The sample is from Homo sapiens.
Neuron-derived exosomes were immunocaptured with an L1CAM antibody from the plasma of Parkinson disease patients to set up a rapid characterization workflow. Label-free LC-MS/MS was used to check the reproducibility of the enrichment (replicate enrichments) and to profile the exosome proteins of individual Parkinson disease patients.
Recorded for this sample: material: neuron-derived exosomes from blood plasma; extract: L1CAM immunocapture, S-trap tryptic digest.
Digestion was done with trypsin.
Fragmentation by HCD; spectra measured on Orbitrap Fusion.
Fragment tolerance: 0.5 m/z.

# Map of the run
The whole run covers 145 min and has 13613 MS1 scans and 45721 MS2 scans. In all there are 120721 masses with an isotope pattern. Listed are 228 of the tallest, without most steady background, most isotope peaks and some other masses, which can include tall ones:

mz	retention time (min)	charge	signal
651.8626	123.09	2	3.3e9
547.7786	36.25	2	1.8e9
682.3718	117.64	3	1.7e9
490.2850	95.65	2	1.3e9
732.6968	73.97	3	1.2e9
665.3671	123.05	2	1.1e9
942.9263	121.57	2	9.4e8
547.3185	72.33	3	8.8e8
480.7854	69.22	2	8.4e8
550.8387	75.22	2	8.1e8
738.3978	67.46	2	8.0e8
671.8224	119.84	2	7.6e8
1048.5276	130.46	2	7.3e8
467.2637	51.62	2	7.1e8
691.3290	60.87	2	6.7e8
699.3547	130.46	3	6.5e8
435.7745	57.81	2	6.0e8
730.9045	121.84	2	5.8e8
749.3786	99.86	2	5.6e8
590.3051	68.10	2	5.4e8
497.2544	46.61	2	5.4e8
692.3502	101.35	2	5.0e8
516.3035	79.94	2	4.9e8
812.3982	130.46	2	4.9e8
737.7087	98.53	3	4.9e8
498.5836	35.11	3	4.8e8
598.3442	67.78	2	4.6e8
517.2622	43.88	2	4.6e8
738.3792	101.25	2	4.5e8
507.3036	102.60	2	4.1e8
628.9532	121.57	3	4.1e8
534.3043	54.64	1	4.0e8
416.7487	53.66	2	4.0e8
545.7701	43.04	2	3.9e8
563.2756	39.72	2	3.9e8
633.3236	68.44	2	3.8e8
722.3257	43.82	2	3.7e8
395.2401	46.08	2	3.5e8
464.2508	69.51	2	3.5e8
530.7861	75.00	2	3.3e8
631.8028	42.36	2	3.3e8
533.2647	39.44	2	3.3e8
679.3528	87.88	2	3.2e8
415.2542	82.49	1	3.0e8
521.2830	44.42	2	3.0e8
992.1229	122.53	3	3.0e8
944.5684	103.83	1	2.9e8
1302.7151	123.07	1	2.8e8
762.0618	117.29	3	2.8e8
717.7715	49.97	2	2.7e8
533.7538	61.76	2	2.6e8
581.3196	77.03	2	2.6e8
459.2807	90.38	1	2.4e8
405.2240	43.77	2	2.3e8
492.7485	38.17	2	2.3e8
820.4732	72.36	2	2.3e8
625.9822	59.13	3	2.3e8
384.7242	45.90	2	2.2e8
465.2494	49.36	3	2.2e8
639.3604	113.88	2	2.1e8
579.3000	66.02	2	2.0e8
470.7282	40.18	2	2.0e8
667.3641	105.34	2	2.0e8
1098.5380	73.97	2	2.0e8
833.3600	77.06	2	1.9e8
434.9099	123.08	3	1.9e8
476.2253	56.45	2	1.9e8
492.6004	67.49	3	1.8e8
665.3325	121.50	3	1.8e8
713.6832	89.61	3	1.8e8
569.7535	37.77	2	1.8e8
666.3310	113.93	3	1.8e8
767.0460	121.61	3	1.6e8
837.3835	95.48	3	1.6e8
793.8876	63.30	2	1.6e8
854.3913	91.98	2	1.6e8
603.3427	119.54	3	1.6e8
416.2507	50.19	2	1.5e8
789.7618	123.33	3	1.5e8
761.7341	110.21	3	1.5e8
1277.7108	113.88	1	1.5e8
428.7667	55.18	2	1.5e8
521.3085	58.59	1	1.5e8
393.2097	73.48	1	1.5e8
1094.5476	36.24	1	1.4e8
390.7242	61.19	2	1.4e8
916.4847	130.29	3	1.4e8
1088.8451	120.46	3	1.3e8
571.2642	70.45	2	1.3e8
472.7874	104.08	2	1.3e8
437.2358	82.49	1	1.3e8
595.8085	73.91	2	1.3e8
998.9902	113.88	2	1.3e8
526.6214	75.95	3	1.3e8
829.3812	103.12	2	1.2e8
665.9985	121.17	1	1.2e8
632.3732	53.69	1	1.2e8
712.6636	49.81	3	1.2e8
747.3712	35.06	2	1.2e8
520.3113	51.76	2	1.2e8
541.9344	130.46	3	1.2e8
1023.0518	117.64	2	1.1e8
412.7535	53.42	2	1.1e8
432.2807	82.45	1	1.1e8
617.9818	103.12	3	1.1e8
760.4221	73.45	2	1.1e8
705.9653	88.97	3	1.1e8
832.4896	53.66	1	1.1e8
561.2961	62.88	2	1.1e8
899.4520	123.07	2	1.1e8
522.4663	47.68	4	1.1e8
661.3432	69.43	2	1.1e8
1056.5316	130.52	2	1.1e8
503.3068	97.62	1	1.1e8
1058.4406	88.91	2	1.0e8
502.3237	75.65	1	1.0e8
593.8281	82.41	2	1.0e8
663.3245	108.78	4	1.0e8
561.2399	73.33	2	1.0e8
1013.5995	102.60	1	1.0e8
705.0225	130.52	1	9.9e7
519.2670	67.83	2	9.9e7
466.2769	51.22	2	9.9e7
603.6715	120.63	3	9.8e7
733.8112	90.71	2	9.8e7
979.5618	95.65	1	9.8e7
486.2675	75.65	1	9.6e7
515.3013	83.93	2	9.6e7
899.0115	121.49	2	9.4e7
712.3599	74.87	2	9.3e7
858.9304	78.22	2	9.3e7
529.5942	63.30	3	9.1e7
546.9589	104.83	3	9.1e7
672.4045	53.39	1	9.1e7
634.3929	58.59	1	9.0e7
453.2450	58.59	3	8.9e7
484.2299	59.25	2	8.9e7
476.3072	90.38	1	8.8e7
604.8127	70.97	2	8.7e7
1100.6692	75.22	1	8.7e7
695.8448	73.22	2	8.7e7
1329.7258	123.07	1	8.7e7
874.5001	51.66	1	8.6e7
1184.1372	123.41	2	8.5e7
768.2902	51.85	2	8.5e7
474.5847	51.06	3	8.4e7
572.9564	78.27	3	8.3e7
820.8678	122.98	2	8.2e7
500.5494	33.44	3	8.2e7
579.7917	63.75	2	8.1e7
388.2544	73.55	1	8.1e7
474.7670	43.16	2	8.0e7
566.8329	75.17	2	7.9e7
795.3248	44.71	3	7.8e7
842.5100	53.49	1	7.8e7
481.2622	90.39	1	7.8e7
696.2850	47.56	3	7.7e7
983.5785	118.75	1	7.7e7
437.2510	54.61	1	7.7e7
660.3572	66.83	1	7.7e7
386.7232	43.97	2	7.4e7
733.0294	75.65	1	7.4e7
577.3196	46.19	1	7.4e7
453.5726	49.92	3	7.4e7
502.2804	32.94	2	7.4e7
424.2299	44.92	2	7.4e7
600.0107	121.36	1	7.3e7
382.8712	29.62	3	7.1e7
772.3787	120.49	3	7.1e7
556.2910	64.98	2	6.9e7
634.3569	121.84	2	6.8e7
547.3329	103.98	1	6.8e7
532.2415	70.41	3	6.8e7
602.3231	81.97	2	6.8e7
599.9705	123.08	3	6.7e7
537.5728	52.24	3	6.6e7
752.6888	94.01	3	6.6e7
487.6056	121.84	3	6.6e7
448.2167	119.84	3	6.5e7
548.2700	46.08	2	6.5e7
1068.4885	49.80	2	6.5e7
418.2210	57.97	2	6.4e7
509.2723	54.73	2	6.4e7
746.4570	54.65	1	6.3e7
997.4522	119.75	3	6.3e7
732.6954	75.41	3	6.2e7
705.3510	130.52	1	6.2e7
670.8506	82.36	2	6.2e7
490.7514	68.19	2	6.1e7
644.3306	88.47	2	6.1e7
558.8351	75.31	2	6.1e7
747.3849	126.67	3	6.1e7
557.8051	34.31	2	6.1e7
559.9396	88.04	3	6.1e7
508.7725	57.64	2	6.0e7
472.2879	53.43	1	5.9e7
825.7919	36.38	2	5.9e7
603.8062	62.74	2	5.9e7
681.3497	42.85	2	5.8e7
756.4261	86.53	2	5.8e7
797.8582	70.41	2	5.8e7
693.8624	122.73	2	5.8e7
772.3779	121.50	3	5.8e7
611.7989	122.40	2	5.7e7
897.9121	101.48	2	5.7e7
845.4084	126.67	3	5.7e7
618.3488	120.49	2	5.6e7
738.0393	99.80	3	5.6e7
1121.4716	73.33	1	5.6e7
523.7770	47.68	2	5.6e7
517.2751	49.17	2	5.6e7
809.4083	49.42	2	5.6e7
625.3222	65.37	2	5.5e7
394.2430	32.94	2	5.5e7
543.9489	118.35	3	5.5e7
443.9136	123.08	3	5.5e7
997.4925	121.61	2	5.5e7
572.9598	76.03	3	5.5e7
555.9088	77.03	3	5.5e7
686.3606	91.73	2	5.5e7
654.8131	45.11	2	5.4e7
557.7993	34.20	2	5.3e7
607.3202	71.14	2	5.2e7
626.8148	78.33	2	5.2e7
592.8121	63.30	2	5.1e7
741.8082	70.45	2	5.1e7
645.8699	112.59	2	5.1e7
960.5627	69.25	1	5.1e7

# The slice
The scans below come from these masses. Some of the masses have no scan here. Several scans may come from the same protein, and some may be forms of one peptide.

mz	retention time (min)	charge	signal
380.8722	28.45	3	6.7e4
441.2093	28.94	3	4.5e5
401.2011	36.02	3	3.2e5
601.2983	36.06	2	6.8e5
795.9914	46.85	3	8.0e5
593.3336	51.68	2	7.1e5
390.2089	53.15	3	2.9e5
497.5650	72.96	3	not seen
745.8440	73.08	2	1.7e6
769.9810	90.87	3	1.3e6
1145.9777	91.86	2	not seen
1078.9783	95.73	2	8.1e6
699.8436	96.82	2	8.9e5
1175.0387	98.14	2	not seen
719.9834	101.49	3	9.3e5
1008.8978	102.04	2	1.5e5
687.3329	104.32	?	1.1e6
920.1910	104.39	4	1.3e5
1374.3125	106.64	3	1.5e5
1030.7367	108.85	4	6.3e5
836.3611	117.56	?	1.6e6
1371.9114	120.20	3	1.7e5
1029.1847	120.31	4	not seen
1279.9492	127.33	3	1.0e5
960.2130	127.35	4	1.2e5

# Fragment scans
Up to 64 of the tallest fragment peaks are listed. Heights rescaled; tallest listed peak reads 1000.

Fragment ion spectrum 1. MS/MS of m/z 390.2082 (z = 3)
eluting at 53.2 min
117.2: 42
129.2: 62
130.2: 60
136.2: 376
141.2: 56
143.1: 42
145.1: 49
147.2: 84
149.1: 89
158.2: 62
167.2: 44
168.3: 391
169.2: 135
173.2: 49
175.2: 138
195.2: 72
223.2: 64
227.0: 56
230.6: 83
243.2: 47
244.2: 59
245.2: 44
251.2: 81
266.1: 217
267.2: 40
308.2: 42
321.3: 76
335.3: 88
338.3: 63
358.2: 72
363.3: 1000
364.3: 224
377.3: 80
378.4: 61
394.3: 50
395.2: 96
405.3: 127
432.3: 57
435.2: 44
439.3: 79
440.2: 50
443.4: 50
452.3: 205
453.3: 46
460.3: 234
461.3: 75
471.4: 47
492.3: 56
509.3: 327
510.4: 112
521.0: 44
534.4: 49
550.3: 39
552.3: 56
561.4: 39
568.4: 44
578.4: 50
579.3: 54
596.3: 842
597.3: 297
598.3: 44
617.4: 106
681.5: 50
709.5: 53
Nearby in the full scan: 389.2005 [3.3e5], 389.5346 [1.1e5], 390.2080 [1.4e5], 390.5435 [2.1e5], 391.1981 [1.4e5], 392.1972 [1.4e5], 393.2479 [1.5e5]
Identified fragments: immonium Y 136.2; a2 141.2; y1-NH3 158.2; y1 175.2; b3 266.1; a4 335.3; y2 338.3; b4 363.3; b4 isotope 364.3; y3 395.2; y4-NH3 435.2; y4 452.3; y4 isotope 453.3; b5 460.3; b5 isotope 461.3; y5 509.3; y5 isotope 510.4; y6 596.3; y6 isotope 597.3; y7 709.5
First choice: PAPPPISGGGYR (firm, 99%)

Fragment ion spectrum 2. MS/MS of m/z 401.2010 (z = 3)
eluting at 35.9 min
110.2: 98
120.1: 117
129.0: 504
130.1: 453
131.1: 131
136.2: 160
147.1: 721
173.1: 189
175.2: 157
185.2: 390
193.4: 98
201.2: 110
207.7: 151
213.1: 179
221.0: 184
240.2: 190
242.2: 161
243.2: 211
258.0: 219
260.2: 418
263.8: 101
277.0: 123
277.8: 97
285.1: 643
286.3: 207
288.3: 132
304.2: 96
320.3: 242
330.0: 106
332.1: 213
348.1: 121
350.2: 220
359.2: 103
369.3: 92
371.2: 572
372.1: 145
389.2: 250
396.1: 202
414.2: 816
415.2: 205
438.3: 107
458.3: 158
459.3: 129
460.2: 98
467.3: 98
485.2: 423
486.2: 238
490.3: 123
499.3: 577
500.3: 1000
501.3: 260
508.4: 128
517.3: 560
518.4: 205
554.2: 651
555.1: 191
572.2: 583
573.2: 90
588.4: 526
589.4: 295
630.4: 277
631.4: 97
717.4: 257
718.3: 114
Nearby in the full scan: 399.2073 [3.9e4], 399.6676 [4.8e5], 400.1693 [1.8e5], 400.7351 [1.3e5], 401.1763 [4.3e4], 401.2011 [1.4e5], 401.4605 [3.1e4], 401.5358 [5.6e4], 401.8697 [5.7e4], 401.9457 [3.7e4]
Identified fragments: y1-H2O 129.0; y1 147.1; b3 2+ 207.7; y2-H2O 242.2; y2-NH3 or b4 2+ 243.2; y2 260.2; b2 285.1; y6 2+ 359.2; y3 389.2; b3 414.2; b3 isotope 415.2; b4 485.2; y4 517.3; y4 isotope 518.4; b5 572.2; b5 isotope 573.2; y5 630.4; y5 isotope 631.4; y6 717.4; y6 isotope 718.3
First choice: HM[Oxidation]EASLQELK (firm, 98%)

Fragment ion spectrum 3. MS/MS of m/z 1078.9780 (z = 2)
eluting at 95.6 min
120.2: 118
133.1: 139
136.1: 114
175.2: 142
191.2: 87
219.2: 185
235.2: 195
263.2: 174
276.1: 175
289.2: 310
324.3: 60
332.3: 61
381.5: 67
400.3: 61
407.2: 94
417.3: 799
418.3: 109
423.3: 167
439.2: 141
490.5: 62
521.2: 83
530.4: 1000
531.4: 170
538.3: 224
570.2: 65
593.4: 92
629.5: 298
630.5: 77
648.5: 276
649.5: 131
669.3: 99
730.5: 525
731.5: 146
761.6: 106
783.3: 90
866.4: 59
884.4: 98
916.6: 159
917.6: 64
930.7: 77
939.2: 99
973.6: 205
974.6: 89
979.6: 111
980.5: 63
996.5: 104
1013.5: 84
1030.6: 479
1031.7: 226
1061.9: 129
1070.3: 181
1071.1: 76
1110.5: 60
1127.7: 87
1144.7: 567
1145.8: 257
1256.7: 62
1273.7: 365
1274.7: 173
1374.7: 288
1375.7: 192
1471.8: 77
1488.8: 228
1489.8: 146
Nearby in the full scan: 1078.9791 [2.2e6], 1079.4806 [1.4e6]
Identified fragments: immonium Y 136.1; y1 175.2; a2 235.2; b2 263.2; y2 289.2; y3-NH3 400.3; y3 417.3; y3 isotope 418.3; b3 423.3; b4-NH3 521.2; y4 530.4; y4 isotope 531.4; b4 538.3; y5 629.5; y5 isotope 630.5; b5 669.3; y6 730.5; y6 isotope 731.5; b6 783.3; b7-H2O 866.4; b7 884.4; y7 916.6; y7 isotope 917.6; y16-H2O 2+ 939.2; y8 973.6; y8 isotope 974.6; b8-NH3 996.5; b8 1013.5; y9 1030.6; y9 isotope 1031.7; prec-H2O 2+ 1070.3; b9-NH3 1110.5; y10-NH3 1127.7; y10 1144.7; y10 isotope 1145.8; y11-NH3 1256.7; y11 1273.7; y11 isotope 1274.7; y12 1374.7; y12 isotope 1375.7; y13-NH3 1471.8; y13 1488.8; y13 isotope 1489.8
First choice: VYC[Carbamidomethyl]DMNTENGGWTVIQNR (firm, 99%)

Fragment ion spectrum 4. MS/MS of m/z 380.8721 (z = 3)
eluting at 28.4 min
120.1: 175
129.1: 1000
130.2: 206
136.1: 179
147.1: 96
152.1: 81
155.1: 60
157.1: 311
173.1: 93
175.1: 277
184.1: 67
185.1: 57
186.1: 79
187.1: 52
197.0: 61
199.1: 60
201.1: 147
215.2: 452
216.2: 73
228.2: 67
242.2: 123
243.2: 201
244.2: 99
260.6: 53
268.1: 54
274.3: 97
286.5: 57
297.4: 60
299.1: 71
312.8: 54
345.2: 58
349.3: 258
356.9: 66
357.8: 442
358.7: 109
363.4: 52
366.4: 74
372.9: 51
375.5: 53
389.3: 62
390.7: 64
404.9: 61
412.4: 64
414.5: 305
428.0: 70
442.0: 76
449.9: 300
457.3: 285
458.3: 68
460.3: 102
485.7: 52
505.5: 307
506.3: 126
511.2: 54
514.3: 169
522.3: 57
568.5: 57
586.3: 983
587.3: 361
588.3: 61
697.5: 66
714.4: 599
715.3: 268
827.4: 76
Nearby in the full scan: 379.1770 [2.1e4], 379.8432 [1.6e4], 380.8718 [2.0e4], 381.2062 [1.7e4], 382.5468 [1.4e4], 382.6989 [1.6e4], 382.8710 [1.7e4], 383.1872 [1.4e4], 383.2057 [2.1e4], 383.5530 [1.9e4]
Identified fragments: y1-H2O or b3 2+ 157.1; y1 175.1; y5 2+ 274.3; y7-H2O 2+ 349.3; y7 2+ 357.8; y8 2+ 414.5
First choice: QALIAPGDAER (fair, 65%) / LEGQGDVPTPK (speculative, 5%)

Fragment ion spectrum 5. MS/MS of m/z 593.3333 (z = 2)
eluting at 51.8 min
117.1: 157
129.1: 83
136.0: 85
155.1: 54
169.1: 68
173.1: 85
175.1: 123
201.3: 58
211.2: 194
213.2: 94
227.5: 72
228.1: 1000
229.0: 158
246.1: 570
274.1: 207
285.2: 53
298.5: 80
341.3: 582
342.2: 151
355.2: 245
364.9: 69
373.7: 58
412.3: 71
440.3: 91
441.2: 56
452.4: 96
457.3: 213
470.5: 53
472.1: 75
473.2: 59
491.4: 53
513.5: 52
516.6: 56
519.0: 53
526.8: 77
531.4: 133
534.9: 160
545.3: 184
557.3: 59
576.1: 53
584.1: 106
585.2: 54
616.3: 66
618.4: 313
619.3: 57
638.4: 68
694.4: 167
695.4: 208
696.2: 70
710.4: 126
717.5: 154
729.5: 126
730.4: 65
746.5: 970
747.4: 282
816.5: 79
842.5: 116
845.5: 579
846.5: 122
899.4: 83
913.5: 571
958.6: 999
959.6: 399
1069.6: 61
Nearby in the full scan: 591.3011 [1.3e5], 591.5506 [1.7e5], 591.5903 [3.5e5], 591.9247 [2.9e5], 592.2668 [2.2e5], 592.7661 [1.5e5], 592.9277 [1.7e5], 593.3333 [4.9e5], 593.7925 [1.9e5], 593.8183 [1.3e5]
Identified fragments: y1 175.1; b2-NH3 211.2; b2 228.1; y2 274.1; b3 341.3; a4 412.3; b4 440.3; y4-NH3 457.3; y5 531.4; y10-H2O 2+ 534.9; y6 618.4; y6 isotope 619.3; b6-NH3 638.4; b7-H2O 694.4; b7-NH3 695.4; b7-NH3 isotope 696.2; y7-NH3 729.5; y7-NH3 isotope 730.4; y7 746.5; y7 isotope 747.4; y8 845.5; y8 isotope 846.5; y9 958.6; y9 isotope 959.6; y10-NH3 1069.6
First choice: VQLVQSGAEVR (firm, 99%)

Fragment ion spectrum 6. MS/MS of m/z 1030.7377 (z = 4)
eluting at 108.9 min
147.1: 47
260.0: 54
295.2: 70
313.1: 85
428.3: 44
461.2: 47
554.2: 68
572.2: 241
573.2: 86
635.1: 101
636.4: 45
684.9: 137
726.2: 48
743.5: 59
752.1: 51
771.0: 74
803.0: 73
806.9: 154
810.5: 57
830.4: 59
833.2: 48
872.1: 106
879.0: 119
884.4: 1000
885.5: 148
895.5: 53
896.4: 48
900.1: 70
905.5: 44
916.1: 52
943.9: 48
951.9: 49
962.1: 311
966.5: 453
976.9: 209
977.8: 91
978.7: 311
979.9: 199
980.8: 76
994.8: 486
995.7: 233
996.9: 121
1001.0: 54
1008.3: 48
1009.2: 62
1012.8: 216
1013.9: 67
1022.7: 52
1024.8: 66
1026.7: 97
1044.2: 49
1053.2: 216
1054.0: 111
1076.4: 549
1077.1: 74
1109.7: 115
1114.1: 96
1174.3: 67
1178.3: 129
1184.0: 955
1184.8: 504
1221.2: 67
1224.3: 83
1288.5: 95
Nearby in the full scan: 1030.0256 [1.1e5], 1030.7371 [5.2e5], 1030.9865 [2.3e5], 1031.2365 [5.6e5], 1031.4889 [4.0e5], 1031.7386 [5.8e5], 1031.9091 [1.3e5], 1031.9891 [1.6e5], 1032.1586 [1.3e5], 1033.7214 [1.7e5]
Identified fragments: y1 147.1; b3 260.0; b6-H2O 554.2; b6 572.2; b6 isotope 573.2; y14 2+ 684.9; y7 743.5; y16 2+ 771.0; y8 830.4; b9 895.5; y28 3+ 1001.0; y20 2+ 1053.2; y21 2+ 1109.7; y33 3+ 1184.0; y23 2+ 1224.3; y24 2+ 1288.5
First choice: SGDPSQPLLPQHSSLETQLFC[Carbamidomethyl]EQGDGGTEGHSPSGILEK (good, 90%)

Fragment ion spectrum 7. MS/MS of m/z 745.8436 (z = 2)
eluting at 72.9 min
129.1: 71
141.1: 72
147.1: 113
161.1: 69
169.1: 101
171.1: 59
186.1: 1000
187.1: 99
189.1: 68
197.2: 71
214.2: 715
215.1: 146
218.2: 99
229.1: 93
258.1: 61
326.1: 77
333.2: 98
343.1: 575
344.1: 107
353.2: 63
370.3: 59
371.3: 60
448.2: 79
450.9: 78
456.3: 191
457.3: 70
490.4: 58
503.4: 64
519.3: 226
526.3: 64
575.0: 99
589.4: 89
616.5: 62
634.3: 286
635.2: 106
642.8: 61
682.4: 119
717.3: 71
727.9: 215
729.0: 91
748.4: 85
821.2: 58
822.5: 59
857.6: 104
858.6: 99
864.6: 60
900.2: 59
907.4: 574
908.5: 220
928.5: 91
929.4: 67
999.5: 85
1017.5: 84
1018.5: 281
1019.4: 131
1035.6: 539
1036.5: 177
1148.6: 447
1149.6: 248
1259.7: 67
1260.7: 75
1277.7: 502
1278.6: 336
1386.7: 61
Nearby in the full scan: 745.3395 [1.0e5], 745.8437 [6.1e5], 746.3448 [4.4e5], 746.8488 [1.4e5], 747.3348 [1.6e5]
Identified fragments: y1-H2O 129.1; y1 147.1; a2 186.1; b2-NH3 197.2; b2 214.2; y2 218.2; b3-NH3 326.1; y3 333.2; b3 343.1; y4 448.2; b4 456.3; b4 isotope 457.3; y5 519.3; y10 2+ 575.0; y6 634.3; y6 isotope 635.2; b7 857.6; y8 907.4; y8 isotope 908.5; y9-H2O 1017.5; y9-NH3 1018.5; y9-NH3 isotope 1019.4; y9 1035.6; y9 isotope 1036.5; y10 1148.6; y10 isotope 1149.6; y11-H2O 1259.7; y11-NH3 1260.7; y11 1277.7; y11 isotope 1278.6
First choice: NVELQC[Carbamidomethyl]LDADDAK (firm, 99%)

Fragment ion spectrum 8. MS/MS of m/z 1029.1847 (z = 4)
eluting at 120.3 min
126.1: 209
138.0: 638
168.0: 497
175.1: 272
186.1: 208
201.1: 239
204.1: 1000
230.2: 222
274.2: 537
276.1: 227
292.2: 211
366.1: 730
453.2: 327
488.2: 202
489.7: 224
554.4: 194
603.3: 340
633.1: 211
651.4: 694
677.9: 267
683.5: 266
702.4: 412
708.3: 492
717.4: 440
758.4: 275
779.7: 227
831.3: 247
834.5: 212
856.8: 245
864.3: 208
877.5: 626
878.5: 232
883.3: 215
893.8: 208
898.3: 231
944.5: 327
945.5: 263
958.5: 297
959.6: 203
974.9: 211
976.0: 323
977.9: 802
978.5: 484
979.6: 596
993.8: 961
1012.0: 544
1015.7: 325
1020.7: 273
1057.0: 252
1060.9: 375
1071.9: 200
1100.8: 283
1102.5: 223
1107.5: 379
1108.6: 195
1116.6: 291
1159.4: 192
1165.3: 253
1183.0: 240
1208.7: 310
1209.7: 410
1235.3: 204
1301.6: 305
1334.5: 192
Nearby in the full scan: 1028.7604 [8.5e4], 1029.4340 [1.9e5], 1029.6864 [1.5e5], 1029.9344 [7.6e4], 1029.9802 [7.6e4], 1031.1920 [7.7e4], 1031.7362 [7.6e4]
Identified fragments: y1 175.1; b2 276.1; y3 453.2; y7 2+ 489.7; y4 554.4; b5 603.3; b6 702.4; y5 717.4; b7 831.3; y6 877.5; y6 isotope 878.5; b8 944.5; y7 978.5; y17 2+ 1057.0; y18 2+ 1100.8; y8 1107.5; y8 isotope 1108.6; y9 1208.7; b11 1301.6
First choice: C[Carbamidomethyl]DPTEVELDNQIVTATQSNIC[Carbamidomethyl]DEDSATETC[Carbamidomethyl]YTYDR (firm, 99%)

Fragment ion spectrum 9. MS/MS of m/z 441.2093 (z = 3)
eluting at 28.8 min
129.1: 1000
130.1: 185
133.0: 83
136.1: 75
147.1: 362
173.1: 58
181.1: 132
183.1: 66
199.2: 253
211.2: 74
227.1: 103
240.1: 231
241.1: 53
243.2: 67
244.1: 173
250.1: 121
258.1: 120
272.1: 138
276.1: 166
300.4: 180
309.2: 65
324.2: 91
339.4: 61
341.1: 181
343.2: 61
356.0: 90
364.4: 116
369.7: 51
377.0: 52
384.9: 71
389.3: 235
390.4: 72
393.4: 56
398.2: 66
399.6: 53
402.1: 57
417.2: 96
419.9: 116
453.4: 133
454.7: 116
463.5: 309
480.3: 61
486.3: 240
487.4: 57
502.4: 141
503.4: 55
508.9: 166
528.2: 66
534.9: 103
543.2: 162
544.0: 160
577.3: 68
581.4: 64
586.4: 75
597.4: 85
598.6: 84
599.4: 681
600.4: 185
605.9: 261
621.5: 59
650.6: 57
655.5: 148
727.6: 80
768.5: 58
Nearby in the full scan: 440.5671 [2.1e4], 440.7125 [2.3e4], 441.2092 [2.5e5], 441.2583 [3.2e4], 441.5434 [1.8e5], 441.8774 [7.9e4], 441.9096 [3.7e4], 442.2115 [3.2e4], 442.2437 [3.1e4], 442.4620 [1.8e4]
Identified fragments: y1-H2O 129.1; y1 147.1; b2-H2O or y4 2+ 240.1; b2 258.1; y8 2+ 454.7; y10 2+ 597.4
First choice: KERQDADGQM[Oxidation]K (tentative, 60%) / GSEDLDKDSVEK (speculative, 20%)

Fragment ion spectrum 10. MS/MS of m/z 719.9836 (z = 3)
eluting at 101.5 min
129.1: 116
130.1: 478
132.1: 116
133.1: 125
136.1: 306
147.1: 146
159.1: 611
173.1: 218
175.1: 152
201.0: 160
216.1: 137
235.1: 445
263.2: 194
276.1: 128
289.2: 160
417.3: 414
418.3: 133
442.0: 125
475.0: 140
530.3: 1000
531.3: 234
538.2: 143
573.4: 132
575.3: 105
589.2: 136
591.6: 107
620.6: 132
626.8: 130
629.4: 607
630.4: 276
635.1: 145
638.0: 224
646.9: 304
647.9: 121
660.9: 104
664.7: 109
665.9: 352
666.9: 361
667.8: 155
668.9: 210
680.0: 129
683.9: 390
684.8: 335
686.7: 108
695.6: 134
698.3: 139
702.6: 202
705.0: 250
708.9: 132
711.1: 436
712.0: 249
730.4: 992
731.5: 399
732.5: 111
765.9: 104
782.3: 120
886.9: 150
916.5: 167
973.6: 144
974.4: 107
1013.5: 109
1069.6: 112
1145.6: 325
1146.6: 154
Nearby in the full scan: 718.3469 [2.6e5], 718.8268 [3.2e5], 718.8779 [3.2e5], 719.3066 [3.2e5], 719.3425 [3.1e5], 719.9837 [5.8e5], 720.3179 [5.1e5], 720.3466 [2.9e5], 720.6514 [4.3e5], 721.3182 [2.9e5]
Relative to scan 3, this peptide measures about 0.99 Da heavier. Recurring here: that scan's y1, y2, y3, y4, y5, y6, y7 and y8.
Identified fragments: immonium Y 136.1; immonium W 159.1; y1 175.1; a2 235.1; b2 263.2; y2 289.2; y3 417.3; y3 isotope 418.3; y4 530.3; y4 isotope 531.3; b4 538.2; y10 2+ 573.4; y5 629.4; y5 isotope 630.4; y11 2+ 638.0; y6 730.4; y6 isotope 731.5; y7 916.5; y8 973.6; y8 isotope 974.4; b8 1013.5; y10 1145.6; y10 isotope 1146.6
First choice: VYC[Carbamidomethyl]DMNTEN[Deamidated]GGWTVIQNR (good, 85%)

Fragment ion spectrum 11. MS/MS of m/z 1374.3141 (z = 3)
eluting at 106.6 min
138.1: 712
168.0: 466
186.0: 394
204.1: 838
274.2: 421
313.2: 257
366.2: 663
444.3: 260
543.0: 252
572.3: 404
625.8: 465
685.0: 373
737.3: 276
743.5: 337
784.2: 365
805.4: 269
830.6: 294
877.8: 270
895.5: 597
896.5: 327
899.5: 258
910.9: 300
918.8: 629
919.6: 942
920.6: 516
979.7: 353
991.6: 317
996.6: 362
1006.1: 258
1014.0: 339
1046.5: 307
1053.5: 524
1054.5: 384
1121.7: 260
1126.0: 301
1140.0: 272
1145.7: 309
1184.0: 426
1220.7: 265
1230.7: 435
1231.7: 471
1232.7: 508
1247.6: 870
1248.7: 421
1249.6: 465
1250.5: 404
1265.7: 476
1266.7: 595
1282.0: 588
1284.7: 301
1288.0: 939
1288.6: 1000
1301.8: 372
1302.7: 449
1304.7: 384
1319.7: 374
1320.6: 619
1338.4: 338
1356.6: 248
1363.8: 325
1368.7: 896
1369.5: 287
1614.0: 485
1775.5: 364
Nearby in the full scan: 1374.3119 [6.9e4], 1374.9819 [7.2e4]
Identified fragments: b5 444.3; b6 572.3; y14 2+ 685.0; y7 743.5; y8 830.6; b9 895.5; b9 isotope 896.5; y18 2+ 899.5; y19 2+ 979.7; y20 2+ 1053.5; y33 3+ 1184.0; y34-NH3 3+ or y34-H2O 3+ 1220.7; y24 2+ 1288.6; y14 1368.7; y14 isotope 1369.5
First choice: SGDPSQPLLPQHSSLETQLFC[Carbamidomethyl]EQGDGGTEGHSPSGILEK picked at isotope +1 (good, 85%)

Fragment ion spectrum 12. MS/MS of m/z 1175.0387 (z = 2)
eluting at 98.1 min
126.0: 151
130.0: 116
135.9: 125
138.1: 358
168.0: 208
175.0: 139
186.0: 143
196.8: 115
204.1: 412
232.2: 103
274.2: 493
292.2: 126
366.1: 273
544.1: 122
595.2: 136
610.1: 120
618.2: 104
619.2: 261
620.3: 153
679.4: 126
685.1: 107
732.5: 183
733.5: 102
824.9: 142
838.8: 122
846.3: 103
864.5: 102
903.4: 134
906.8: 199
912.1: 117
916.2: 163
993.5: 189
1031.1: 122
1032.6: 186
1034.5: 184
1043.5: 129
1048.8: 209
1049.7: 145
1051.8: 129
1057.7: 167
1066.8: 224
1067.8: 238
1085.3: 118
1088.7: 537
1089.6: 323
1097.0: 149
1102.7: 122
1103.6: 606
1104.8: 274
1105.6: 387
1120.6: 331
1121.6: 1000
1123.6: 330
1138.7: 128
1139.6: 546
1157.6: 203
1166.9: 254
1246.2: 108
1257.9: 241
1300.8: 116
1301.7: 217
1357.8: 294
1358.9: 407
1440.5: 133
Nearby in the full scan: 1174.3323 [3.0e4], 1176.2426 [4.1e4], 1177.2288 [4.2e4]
Identified fragments: y1 175.0; y2 274.2; y5 619.2; y12 2+ 679.4; y6 732.5; y6 isotope 733.5; b9 864.5; b10-H2O 903.4; y9 1088.7; y9 isotope 1089.6; y22 2+ 1139.6; y11 1300.8; y12 1357.8; b15 1358.9
First choice: AFAGTGTEEGAGPDPQMLSEEVR (good, 90%)

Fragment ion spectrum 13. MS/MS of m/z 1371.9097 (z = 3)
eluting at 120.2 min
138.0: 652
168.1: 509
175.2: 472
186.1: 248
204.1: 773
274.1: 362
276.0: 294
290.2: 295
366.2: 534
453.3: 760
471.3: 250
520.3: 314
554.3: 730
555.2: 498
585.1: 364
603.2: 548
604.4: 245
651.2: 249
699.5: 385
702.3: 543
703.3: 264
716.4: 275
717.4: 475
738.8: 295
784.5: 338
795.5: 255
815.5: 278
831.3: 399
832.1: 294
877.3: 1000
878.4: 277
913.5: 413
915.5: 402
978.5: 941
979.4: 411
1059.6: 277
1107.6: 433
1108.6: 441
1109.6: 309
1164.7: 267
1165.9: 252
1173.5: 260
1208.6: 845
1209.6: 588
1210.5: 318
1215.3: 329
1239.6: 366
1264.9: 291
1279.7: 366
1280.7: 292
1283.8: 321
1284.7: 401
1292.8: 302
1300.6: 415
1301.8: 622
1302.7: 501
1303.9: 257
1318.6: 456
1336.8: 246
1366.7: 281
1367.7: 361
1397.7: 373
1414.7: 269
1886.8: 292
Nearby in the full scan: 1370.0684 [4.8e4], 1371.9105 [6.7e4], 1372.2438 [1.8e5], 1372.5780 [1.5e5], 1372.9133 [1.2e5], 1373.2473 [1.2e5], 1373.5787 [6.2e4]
Same neutral mass as scan 8, in a different charge state and at about the same time. Recurring here: scan 8's y1, y3, y4, y5, y6, y7, y8 and y9.
Identified fragments: y1 175.2; b2 276.0; y2 290.2; y3 453.3; y4 554.3; b5 603.2; b5 isotope 604.4; b11 2+ 651.2; b6 702.3; b6 isotope 703.3; y5 717.4; b7 831.3; y6 877.3; y6 isotope 878.4; y7 978.5; y7 isotope 979.4; b9 1059.6; y8 1107.6; y19 2+ 1164.7; b10 1173.5; y9 1208.6; y9 isotope 1209.6; y20 2+ 1215.3; y10 1279.7; y10 isotope 1280.7; y11 1366.7; b12 1414.7
First choice: C[Carbamidomethyl]DPTEVELDNQIVTATQSNIC[Carbamidomethyl]DEDSATETC[Carbamidomethyl]YTYDR (firm, 99%)

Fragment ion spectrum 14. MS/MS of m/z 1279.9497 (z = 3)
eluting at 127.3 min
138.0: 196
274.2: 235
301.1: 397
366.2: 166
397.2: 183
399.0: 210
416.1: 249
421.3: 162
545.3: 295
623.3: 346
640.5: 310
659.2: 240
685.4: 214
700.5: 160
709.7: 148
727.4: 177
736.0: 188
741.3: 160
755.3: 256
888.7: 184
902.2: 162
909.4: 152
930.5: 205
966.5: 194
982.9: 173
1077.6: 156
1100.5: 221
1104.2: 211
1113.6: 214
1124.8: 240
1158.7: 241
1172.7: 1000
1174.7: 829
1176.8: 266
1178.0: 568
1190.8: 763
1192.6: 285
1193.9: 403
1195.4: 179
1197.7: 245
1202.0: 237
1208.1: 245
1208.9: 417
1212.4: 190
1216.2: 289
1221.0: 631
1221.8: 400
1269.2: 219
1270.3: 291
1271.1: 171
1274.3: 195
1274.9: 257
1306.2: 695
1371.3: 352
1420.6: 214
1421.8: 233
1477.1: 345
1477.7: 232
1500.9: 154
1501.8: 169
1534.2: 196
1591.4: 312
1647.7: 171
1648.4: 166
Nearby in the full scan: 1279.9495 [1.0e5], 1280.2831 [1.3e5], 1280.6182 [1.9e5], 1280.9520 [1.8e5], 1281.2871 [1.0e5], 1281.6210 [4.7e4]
Identified fragments: y2 2+ 138.0; b3 301.1; b4 416.1; b5 545.3; b7-NH3 755.3; y13 2+ 888.7; y7 930.5; y18-H2O 2+ 1104.2; y20 2+ 1221.0; y21 2+ 1270.3; prec-H2O 3+ 1274.3; y25 2+ 1477.1; y11 1500.9; y26 2+ 1534.2; y28 2+ 1647.7
First choice: NSVDELNNNVEAVSQTSSSSFQYMYLLKDLWQK (good, 90%)

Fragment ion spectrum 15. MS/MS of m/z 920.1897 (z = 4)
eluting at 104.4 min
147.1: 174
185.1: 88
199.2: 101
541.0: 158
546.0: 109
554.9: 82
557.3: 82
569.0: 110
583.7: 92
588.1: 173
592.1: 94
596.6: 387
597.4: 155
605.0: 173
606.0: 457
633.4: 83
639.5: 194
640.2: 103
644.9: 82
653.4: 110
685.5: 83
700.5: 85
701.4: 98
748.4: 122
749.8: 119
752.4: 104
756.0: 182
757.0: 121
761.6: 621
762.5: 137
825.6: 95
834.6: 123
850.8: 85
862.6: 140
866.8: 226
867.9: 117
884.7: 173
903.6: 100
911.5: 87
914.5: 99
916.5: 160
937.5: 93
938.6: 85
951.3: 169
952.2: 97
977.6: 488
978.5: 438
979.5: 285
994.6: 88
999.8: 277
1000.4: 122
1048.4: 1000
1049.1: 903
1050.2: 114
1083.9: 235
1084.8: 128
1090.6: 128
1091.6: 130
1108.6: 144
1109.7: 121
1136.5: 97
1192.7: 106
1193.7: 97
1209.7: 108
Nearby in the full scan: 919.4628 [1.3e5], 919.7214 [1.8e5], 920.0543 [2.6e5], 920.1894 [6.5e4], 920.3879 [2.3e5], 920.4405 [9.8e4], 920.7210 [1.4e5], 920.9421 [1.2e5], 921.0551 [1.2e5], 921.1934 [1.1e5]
Identified fragments: y1 147.1; b2 185.1; b5 557.3; y10 2+ 569.0; y15 2+ 825.6; b8 916.5; y18 2+ 951.3; b18-H2O 2+ 977.6; y19 2+ 999.8; y20 2+ 1048.4; y21 2+ or b20 2+ 1083.9; y10 1136.5
First choice: AIDQETEEVQQQLAPPPPGHSAFAPEFQQTDSGK (good, 90%)

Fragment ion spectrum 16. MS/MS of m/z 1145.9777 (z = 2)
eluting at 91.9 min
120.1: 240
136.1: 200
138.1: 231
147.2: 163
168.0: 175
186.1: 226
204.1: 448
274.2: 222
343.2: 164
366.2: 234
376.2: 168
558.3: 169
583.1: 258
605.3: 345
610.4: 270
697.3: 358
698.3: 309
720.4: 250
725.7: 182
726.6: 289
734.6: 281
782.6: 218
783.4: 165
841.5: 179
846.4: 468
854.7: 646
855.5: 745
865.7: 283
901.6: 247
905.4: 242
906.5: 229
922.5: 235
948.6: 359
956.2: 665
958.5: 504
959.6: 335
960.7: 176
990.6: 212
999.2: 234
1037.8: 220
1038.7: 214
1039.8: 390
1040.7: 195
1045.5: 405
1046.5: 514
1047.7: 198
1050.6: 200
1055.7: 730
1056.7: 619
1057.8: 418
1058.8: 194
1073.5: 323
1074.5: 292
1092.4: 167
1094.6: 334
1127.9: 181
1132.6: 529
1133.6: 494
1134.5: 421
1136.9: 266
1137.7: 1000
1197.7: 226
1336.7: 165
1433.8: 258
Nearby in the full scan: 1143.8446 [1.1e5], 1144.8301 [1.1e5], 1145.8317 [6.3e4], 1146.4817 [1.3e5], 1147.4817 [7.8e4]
Identified fragments: y1 147.2; y3 376.2; y5 605.3; y6 720.4; b8-NH3 905.4; b8 922.5; y16 2+ 948.6; b16 2+ 958.5; y17 2+ 999.2; b9 1050.6; y9 1094.6; prec-H2O 2+ 1136.9; b10 1197.7
First choice: FFTSHNGMQFSTWDNDNDK (firm, 99%)

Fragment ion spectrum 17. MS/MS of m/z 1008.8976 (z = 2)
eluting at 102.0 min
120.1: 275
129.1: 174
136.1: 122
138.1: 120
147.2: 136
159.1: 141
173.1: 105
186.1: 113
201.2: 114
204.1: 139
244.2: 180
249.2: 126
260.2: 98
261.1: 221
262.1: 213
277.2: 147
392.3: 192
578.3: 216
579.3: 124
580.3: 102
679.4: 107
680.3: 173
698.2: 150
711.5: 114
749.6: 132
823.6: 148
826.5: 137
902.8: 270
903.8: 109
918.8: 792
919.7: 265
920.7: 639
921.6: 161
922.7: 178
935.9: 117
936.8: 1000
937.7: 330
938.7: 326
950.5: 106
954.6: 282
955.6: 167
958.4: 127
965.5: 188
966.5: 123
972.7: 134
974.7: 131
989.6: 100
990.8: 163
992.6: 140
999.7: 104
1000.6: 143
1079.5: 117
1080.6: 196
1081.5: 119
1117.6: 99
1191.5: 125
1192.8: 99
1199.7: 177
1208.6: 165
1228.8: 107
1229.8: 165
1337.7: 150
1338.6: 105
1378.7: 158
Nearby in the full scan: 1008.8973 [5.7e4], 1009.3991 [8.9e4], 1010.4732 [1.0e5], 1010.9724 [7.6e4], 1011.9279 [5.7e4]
Identified fragments: y1-H2O 129.1; y1 147.2; immonium W 159.1; y2-NH3 244.2; a2 249.2; y2 261.1; b2 277.2; y3 392.3; y4 578.3; b6 680.3; y8 965.5; y8 isotope 966.5; y9 1080.6; y9 isotope 1081.5; y10 1208.6; y11 1337.7; y11 isotope 1338.6
First choice: FEGN[Deamidated]C[Carbamidomethyl]AEQDGSGWWMNK (fair, 75%) / FEGNC[Carbamidomethyl]AEQ[Deamidated]DGSGWWMNK (speculative, 5%)

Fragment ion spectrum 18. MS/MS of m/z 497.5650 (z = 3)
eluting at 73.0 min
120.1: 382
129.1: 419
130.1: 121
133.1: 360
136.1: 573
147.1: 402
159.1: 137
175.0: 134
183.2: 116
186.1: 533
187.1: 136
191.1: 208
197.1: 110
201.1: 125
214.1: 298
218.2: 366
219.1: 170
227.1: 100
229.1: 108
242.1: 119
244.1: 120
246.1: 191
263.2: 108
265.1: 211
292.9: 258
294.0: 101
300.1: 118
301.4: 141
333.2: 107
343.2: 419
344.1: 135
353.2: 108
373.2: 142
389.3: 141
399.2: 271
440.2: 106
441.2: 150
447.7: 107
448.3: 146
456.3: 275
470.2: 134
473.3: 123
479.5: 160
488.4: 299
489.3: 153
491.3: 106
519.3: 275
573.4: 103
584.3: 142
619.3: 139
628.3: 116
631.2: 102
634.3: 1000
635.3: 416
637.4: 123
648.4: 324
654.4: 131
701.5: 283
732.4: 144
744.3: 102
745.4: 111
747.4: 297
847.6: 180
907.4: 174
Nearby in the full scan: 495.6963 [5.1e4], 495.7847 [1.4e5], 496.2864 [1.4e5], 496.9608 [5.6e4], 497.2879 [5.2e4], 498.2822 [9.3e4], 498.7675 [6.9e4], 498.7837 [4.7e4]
Same neutral mass as scan 7, at another charge and at about the same time. The peaks in common include scan 7's b4, y1, y2, y3, y4, y5, y6 and y8.
Identified fragments: y1-H2O 129.1; y1 147.1; a2 186.1; b2-NH3 197.1; y2-NH3 201.1; b2 214.1; y2 218.2; y3 333.2; b3 343.2; y4 448.3; b4 456.3; y5 519.3; b5 584.3; b11-H2O 2+ 628.3; y6 634.3; y6 isotope 635.3; b11 2+ 637.4; b6 744.3; y7 747.4; y8 907.4
First choice: NVELQC[Carbamidomethyl]LDADDAK (firm, 99%)

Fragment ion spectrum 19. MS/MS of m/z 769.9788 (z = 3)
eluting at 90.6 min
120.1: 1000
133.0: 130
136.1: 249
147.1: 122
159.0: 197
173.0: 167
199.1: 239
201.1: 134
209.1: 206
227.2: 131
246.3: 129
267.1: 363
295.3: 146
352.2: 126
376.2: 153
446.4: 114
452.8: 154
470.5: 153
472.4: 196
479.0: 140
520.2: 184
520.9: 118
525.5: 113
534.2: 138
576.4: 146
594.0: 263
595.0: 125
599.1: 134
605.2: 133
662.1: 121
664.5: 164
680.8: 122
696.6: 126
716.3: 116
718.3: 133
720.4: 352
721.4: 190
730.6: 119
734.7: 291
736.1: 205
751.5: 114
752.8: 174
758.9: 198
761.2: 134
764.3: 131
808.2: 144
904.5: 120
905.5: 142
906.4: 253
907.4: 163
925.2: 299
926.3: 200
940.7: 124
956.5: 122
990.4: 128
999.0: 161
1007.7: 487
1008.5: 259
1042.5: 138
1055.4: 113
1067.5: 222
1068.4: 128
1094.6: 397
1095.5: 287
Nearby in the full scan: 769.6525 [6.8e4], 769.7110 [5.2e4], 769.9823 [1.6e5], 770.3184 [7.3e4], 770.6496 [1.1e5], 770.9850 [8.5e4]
Against scan 16, the neutral mass is about 16.97 Da heavier. Recurring here: that scan's y1, y3, y5, y6 and y9. Shifted by that mass, divided by the ion's charge: that scan's b9 to 1067.5, y17 2+ to 1007.7.
Identified fragments: immonium F 120.1; y1 147.1; immonium W 159.0; y4 2+ 246.3; a2 267.1; b2 295.3; y3 376.2; b8 2+ 470.5; b9-H2O 2+ 525.5; b9 2+ 534.2; y5 605.2; y6 720.4; y6 isotope 721.4; y12 2+ 758.9; y7 906.4; y7 isotope 907.4; y17 2+ 1007.7; b9 1067.5; b9 isotope 1068.4; y9 1094.6; y9 isotope 1095.5
First choice: FFTSHN[Deamidated]GM[Oxidation]QFSTWDNDNDK (fair, 80%) / FFTSHNGM[Oxidation]Q[Deamidated]FSTWDNDNDK (speculative, 15%)

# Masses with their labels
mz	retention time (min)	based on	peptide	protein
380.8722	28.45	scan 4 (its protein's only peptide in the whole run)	QALIAPGDAER (uncertain)	TLN2, if the peptide is right (rests on one peptide)
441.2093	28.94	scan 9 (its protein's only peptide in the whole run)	KERQDADGQM[Oxidation]K (uncertain)	ROCK2, if the peptide is right (rests on one peptide)
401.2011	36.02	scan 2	HM[Oxidation]EASLQELK	IGFBP5
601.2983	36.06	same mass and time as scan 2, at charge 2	HM[Oxidation]EASLQELK	IGFBP5
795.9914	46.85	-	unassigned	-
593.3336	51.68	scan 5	VQLVQSGAEVR	Immunoglobulin epsilon heavy chain (P0DOX4)
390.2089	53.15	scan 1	PAPPPISGGGYR	FGB
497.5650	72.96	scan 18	NVELQC[Carbamidomethyl]LDADDAK	SLC4A1
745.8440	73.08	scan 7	NVELQC[Carbamidomethyl]LDADDAK	SLC4A1
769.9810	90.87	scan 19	FFTSHN[Deamidated]GM[Oxidation]QFSTWDNDNDK (site uncertain)	FGG
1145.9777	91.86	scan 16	FFTSHNGMQFSTWDNDNDK	FGG
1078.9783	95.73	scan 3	VYC[Carbamidomethyl]DMNTENGGWTVIQNR	FGB
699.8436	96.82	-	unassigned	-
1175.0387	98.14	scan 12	AFAGTGTEEGAGPDPQMLSEEVR	APOA5
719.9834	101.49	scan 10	VYC[Carbamidomethyl]DMNTEN[Deamidated]GGWTVIQNR	FGB
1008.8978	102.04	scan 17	FEGN[Deamidated]C[Carbamidomethyl]AEQDGSGWWMNK (site uncertain)	FGG
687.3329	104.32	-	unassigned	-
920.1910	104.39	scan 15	AIDQETEEVQQQLAPPPPGHSAFAPEFQQTDSGK	APOA5
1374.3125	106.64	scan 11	SGDPSQPLLPQHSSLETQLFC[Carbamidomethyl]EQGDGGTEGHSPSGILEK picked at isotope +1	SLC4A1
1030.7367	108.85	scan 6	SGDPSQPLLPQHSSLETQLFC[Carbamidomethyl]EQGDGGTEGHSPSGILEK	SLC4A1
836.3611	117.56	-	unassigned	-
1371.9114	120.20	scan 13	C[Carbamidomethyl]DPTEVELDNQIVTATQSNIC[Carbamidomethyl]DEDSATETC[Carbamidomethyl]YTYDR	JCHAIN
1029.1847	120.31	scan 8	C[Carbamidomethyl]DPTEVELDNQIVTATQSNIC[Carbamidomethyl]DEDSATETC[Carbamidomethyl]YTYDR	JCHAIN
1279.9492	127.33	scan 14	NSVDELNNNVEAVSQTSSSSFQYMYLLKDLWQK	FGB
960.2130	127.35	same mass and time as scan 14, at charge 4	NSVDELNNNVEAVSQTSSSSFQYMYLLKDLWQK	FGB

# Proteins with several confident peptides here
- Scans 1, 3, 10 and 14: 3 peptides of Fibrinogen beta chain (FGB, P02675). These scans cover residues 61-72, 125-157 and 268-285 of its 491 residues.
- Scans 6, 7, 11 and 18: 2 peptides of Band 3 anion transport protein (SLC4A1, P02730). These scans cover residues 181-219 and 880-892 of its 911 residues.
- Scans 12 and 15: 2 peptides of Apolipoprotein A-V (APOA5, Q6Q788). These scans cover residues 260-282 and 302-335 of its 366 residues.
- Scans 16, 17 and 19: 2 peptides of Fibrinogen gamma chain (FGG, P02679). These scans cover residues 329-364 of its 453 residues.